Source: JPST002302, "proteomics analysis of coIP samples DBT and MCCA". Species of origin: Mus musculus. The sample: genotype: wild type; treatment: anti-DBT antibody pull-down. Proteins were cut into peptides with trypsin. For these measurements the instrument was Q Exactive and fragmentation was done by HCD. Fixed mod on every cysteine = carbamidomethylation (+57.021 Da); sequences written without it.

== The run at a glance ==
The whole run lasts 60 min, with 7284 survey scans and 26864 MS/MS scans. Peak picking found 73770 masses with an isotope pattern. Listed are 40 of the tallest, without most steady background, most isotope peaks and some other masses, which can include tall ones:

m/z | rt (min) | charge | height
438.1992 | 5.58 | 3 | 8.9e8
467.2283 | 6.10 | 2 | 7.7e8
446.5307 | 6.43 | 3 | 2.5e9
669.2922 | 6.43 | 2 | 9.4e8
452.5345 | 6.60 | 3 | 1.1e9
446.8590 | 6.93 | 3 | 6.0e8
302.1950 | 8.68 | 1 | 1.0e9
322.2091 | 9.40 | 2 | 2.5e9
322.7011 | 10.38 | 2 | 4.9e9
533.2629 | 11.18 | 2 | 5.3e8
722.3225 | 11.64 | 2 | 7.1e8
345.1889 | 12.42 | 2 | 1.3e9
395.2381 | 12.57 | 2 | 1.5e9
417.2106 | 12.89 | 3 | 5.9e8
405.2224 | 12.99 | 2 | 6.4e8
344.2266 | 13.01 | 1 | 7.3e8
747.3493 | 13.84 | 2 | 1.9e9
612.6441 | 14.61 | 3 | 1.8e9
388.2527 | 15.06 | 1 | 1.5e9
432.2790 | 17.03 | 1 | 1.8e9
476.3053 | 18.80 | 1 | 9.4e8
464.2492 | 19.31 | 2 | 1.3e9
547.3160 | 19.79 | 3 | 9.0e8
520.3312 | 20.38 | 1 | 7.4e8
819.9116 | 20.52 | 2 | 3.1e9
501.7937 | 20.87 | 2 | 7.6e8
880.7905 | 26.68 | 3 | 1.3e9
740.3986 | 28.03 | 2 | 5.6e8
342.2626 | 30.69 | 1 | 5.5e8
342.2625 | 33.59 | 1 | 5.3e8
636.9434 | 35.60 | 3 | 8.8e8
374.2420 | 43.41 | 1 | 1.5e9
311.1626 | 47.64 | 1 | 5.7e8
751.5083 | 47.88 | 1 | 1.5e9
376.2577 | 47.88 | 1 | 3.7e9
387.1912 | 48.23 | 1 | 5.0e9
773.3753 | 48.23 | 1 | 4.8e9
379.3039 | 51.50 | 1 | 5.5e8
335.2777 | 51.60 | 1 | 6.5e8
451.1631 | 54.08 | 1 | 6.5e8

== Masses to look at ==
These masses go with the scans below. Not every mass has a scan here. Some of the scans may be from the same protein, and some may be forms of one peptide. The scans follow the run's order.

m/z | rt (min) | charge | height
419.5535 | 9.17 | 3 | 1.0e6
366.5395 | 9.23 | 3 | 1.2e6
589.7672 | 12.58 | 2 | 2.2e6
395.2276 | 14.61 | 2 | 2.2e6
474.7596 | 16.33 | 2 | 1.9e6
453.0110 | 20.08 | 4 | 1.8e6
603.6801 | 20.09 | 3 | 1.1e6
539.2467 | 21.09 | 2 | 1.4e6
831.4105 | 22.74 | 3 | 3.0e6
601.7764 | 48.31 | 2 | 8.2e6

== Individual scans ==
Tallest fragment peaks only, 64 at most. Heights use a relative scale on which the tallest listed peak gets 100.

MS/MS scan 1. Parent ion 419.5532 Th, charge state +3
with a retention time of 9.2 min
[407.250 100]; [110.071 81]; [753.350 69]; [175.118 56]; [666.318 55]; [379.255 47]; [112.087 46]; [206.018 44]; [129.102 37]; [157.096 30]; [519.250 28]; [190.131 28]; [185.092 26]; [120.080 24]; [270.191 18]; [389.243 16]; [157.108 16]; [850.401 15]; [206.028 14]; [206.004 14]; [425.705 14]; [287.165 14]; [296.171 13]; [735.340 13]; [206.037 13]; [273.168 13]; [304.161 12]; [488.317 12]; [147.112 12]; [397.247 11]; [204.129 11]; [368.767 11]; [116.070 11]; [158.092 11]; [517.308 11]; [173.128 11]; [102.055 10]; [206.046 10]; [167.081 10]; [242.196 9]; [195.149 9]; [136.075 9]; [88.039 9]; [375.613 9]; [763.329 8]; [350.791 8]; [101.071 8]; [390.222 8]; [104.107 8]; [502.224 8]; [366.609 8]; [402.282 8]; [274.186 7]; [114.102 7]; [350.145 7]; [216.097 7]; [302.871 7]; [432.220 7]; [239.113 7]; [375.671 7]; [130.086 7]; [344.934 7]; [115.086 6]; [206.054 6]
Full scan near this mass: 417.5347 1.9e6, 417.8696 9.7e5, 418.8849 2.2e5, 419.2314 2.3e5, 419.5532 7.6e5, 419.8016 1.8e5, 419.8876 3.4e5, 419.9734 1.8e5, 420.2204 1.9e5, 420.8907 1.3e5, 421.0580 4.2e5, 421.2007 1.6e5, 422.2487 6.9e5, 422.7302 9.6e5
Leading candidate: RIHPSFSQER 0.99
Matched peaks:
- imm Q, 101.07
- imm E, 102.06
- imm H, 110.07
- imm R-17, 112.09
- imm F, 120.08
- int(PS-28), 157.10
- y1-18, 157.11
- y1-17, 158.09
- int(PS-18), 167.08
- y1, 175.12
- int(PS), 185.09
- b3^2, 204.13
- int(SQ), 216.10
- a2, 242.20
- b2, 270.19
- b5-18^2, 287.17
- b5^2, 296.17
- y2, 304.16
- a3, 379.26
- b3-18, 389.24
- b3-17, 390.22
- b3, 407.25
- y7^2, 425.71
- y3, 432.22
- y4-17, 502.22
- y4, 519.25
- y5, 666.32
- y6-18, 735.34
- y6, 753.35
- y7, 850.40

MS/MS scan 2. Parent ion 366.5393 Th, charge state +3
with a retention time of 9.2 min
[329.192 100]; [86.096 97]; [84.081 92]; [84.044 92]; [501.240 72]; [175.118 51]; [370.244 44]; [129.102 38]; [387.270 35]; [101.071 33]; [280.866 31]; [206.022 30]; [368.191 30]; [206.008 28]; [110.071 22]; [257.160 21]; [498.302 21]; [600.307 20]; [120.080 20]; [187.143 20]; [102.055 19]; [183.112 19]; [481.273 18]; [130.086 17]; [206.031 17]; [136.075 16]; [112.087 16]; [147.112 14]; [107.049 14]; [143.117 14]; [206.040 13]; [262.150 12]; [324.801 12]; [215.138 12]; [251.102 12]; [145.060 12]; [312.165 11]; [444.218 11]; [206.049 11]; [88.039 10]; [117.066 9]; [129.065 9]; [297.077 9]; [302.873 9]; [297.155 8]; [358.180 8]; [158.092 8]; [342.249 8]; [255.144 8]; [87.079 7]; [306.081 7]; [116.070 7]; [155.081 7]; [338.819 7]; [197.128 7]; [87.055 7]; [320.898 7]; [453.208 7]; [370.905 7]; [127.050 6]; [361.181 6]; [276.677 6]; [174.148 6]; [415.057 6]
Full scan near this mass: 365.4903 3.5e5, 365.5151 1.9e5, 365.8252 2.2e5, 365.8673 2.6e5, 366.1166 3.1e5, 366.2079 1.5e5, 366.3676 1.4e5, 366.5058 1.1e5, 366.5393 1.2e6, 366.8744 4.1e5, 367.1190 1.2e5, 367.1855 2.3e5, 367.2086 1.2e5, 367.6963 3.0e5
Leading candidate: KGALQVGDGPR 0.99
Matched peaks:
- imm Q-17, 84.04
- imm K-17, 84.08
- imm L/I, 86.10
- imm D, 88.04
- imm Q, 101.07
- imm R-17, 112.09
- b3-18^2, 120.08
- y1-17, 158.09
- y1, 175.12
- y2-17, 255.14
- b3, 257.16
- y3-17, 312.17
- y3, 329.19
- a4, 342.25
- b4, 370.24
- y4, 444.22
- b5-17, 481.27
- b5, 498.30
- y5, 501.24
- y6, 600.31

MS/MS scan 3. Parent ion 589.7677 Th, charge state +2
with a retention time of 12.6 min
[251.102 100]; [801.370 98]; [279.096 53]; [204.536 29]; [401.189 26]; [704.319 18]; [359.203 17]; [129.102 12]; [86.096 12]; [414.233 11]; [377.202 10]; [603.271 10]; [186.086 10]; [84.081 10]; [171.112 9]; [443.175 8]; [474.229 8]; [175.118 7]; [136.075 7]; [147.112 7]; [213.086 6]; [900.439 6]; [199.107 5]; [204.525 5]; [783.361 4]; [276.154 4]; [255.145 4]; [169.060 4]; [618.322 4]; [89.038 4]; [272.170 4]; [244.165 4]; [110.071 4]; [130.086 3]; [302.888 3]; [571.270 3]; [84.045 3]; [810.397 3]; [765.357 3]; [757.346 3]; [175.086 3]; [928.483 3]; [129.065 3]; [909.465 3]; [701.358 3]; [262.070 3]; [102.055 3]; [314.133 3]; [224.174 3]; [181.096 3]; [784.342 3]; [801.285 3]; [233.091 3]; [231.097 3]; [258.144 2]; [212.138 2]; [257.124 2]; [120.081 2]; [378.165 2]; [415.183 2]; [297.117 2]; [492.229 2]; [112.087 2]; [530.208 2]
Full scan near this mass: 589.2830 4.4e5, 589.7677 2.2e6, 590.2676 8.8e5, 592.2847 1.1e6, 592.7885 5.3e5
Leading candidate: DYVPTEDSPR 0.99
Matched peaks:
- imm E-18, 84.05
- imm E, 102.06
- imm R-17, 112.09
- imm Y, 136.08
- int(PT-28), 171.11
- y1, 175.12
- int(PT-18), 181.10
- int(PT), 199.11
- int(TE-18), 213.09
- int(TE), 231.10
- a2, 251.10
- y2-17, 255.15
- y2, 272.17
- b2, 279.10
- y3, 359.20
- b3, 378.17
- y7^2, 401.19
- int(PTED), 443.18
- y4, 474.23
- int(PTEDS), 530.21
- y5, 603.27
- y6, 704.32
- y7-18, 783.36
- y7-17, 784.34
- y7, 801.37
- y8, 900.44

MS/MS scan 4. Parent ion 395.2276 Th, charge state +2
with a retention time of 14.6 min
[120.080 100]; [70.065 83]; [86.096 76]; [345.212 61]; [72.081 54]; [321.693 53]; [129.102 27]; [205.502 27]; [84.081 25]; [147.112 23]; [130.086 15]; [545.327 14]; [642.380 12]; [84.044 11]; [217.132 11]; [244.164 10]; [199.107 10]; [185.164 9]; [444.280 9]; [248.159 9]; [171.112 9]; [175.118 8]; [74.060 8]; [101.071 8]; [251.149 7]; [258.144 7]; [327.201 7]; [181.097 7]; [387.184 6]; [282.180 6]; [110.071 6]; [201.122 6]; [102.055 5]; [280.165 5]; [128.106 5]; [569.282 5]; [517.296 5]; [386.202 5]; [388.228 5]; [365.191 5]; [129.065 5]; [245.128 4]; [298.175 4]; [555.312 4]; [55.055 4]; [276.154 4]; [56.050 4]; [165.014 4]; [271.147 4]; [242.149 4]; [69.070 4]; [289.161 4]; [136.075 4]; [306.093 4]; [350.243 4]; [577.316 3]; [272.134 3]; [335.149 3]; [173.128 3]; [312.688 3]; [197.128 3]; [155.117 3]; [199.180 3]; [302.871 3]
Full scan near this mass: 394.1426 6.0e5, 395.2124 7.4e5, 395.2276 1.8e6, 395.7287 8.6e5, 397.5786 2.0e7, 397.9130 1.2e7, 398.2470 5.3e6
Leading candidate: FPTVPTK 0.99
Matched peaks:
- imm P, 70.07
- imm V, 72.08
- imm T, 74.06
- imm K-17, 84.08
- imm F, 120.08
- y1-18, 129.10
- y1-17, 130.09
- y1, 147.11
- int(PT-28), 171.11
- int(TV-28), 173.13
- int(PT-18), 181.10
- int(VP), 197.13
- int(PT), 199.11
- int(TV), 201.12
- a2, 217.13
- b2, 245.13
- y2, 248.16
- int(PTV-18), 280.17
- int(PTV), 298.18
- y6-18^2, 312.69
- y6^2, 321.69
- y3-18, 327.20
- y3, 345.21
- y4, 444.28
- y5, 545.33
- y6, 642.38

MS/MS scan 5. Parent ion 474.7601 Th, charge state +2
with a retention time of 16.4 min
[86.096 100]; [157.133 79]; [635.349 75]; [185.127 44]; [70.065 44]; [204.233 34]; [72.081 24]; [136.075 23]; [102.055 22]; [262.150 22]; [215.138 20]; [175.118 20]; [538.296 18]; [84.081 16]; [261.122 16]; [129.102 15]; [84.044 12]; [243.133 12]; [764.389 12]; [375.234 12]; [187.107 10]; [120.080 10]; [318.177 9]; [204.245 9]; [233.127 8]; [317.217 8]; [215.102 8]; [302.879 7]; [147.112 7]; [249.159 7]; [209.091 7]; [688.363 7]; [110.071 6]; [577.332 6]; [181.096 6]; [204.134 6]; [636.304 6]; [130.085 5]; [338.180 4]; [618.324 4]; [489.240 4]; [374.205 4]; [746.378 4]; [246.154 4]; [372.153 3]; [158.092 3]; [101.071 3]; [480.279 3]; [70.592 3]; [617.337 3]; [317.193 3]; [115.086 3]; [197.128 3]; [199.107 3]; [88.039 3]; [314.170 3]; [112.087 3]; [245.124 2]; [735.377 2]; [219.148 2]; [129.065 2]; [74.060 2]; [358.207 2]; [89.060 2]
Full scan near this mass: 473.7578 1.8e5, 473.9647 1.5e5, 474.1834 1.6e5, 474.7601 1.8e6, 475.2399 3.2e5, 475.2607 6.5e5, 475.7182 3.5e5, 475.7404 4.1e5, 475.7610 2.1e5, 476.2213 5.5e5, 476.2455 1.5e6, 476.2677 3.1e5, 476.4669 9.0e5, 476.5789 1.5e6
Leading candidate: ALEPYISR 0.99
Matched peaks:
- imm P, 70.07
- imm E-18, 84.04
- imm L/I, 86.10
- imm E, 102.06
- imm R-17, 112.09
- imm Y, 136.08
- a2, 157.13
- y1-17, 158.09
- y1, 175.12
- b2, 185.13
- int(LE-28), 215.14
- int(PY-28), 233.13
- int(LE), 243.13
- y2-17, 245.12
- int(PY), 261.12
- y2, 262.15
- b3, 314.17
- y5^2, 318.18
- y3-17, 358.21
- int(PYI), 374.21
- y3, 375.23
- y4, 538.30
- y5-18, 617.34
- y5-17, 618.32
- y5, 635.35
- y6-18, 746.38
- y6, 764.39

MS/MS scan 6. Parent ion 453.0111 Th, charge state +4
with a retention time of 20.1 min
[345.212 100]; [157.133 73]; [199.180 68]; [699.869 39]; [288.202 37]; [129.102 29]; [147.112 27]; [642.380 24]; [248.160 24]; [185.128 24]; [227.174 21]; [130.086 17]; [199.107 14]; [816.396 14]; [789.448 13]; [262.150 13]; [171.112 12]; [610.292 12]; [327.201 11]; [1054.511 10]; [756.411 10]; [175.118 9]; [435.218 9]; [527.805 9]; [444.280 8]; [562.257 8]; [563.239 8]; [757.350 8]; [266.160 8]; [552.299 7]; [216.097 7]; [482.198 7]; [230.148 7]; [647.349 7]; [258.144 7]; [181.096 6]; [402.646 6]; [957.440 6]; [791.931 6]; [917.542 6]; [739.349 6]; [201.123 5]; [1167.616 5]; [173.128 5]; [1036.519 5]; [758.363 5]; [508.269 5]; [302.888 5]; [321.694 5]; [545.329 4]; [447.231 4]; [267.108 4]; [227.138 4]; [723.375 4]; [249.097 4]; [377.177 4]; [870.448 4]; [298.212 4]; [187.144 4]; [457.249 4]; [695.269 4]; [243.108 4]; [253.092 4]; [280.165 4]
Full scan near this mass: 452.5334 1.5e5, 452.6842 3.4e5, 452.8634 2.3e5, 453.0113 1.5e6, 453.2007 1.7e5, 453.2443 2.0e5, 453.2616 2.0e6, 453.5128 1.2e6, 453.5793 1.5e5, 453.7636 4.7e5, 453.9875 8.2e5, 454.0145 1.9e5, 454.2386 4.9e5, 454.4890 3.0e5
Against scan 4, this peptide measures about 1019.57 Da heavier. The peaks in common include that scan's y1, y2, y3, y4, y5, y6 and y6^2.
Leading candidate: LLALSQEHKFPTVPTK 0.99
Matched peaks:
- y1-18, 129.10
- y1-17, 130.09
- y1, 147.11
- int(LA-28), 157.13
- int(PT-28), 171.11
- int(LS-28), 173.13
- int(PT-18), 181.10
- int(LA), 185.13
- int(PT), 199.11
- a2, 199.18
- int(LS), 201.12
- int(SQ), 216.10
- b2, 227.17
- y2-18, 230.15
- y2, 248.16
- int(EH-18), 249.10
- int(HK), 266.16
- int(EH), 267.11
- b3, 298.21
- y6^2, 321.69
- y3-18, 327.20
- y3, 345.21
- y4, 444.28
- int(SQEH), 482.20
- y9^2, 527.81
- y5, 545.33
- y6, 642.38
- y11-18^2, 647.35
- y12^2, 699.87
- y13^2, 756.41
- y7, 789.45
- y14^2, 791.93
- y8, 917.54

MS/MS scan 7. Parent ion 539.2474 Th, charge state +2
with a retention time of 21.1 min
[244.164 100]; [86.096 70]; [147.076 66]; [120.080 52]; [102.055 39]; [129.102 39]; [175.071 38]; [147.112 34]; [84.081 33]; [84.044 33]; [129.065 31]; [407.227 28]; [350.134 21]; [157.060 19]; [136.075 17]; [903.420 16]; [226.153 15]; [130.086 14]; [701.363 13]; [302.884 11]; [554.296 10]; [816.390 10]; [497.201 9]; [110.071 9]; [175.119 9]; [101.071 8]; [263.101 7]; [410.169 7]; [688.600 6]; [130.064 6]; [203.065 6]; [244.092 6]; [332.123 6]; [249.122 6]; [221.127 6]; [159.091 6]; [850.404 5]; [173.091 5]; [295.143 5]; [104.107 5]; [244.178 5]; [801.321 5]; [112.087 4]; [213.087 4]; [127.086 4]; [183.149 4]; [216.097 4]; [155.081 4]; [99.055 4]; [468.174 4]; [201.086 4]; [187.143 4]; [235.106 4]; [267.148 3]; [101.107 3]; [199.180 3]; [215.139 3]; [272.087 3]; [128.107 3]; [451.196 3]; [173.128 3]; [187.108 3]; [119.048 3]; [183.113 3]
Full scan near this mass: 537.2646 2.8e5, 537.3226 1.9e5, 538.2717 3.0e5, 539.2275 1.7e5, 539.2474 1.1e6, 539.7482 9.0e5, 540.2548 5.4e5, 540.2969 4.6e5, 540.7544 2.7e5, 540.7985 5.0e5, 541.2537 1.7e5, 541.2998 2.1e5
Leading candidate: SSSDFFYPK 0.99
Matched peaks:
- imm K-17, 84.08
- imm K, 101.11
- imm F, 120.08
- y1-18, 129.10
- y1-17, 130.09
- imm Y, 136.08
- a2, 147.08
- y1, 147.11
- b2-18, 157.06
- b2, 175.07
- int(SD), 203.07
- y2-18, 226.15
- int(DF-28), 235.11
- b3-18, 244.09
- y2, 244.16
- int(DF), 263.10
- int(FF-28), 267.15
- int(FF), 295.14
- int(SDF-18), 332.12
- int(SDF), 350.13
- y3, 407.23
- int(DFF), 410.17
- int(SDFF), 497.20
- y4, 554.30
- y5, 701.36
- y6, 816.39
- y7, 903.42

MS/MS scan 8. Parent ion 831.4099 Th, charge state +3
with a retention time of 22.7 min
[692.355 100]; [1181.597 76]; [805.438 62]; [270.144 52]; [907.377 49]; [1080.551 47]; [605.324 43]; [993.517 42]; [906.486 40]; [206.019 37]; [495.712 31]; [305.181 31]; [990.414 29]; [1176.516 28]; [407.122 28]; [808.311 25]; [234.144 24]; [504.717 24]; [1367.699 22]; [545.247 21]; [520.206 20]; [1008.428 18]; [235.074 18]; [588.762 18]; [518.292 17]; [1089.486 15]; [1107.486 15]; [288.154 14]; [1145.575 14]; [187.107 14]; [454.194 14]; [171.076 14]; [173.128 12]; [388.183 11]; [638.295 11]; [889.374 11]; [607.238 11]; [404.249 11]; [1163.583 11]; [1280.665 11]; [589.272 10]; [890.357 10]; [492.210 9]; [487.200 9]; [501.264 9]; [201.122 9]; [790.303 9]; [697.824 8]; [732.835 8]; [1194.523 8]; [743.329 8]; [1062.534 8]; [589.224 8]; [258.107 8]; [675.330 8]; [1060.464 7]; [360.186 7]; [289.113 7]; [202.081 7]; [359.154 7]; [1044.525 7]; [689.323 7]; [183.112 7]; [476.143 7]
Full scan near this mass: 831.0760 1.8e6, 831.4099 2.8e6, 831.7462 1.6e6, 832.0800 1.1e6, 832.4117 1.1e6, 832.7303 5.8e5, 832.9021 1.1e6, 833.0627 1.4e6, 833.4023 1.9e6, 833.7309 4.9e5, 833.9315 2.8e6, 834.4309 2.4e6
Leading candidate: GEPGYSEGARPGPPGPKGDPGLPGDK selected as M+3 0.55 or PAYGCEAETQIEDIKDLRPQR selected as M+3 0.15
Matched peaks for the first candidate:
- y21^2, 993.52
- y11, 1080.55

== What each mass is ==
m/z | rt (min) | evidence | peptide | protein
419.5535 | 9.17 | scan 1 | RIHPSFSQER | Ttn
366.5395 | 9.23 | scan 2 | KGALQVGDGPR | Agrn
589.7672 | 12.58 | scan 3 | DYVPTEDSPR | Myom1
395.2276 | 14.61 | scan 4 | FPTVPTK | Myom1
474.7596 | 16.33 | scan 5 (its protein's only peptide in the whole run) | ALEPYISR | Col4a3 (rests on one peptide)
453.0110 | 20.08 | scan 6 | LLALSQEHKFPTVPTK | Myom1
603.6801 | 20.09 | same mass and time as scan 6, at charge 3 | LLALSQEHKFPTVPTK | Myom1
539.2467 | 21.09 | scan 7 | SSSDFFYPK | Ablim1
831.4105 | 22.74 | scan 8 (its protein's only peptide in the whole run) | GEPGYSEGARPGPPGPKGDPGLPGDK selected as M+3 (uncertain) | Col4a3, if the peptide is right (rests on one peptide)
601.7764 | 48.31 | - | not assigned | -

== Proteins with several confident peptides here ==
- Scans 3, 4 and 6: 3 peptides of Myomesin-1 (Myom1, Q62234). These scans cover residues 1156-1165 and 1214-1229 of its 1667 residues.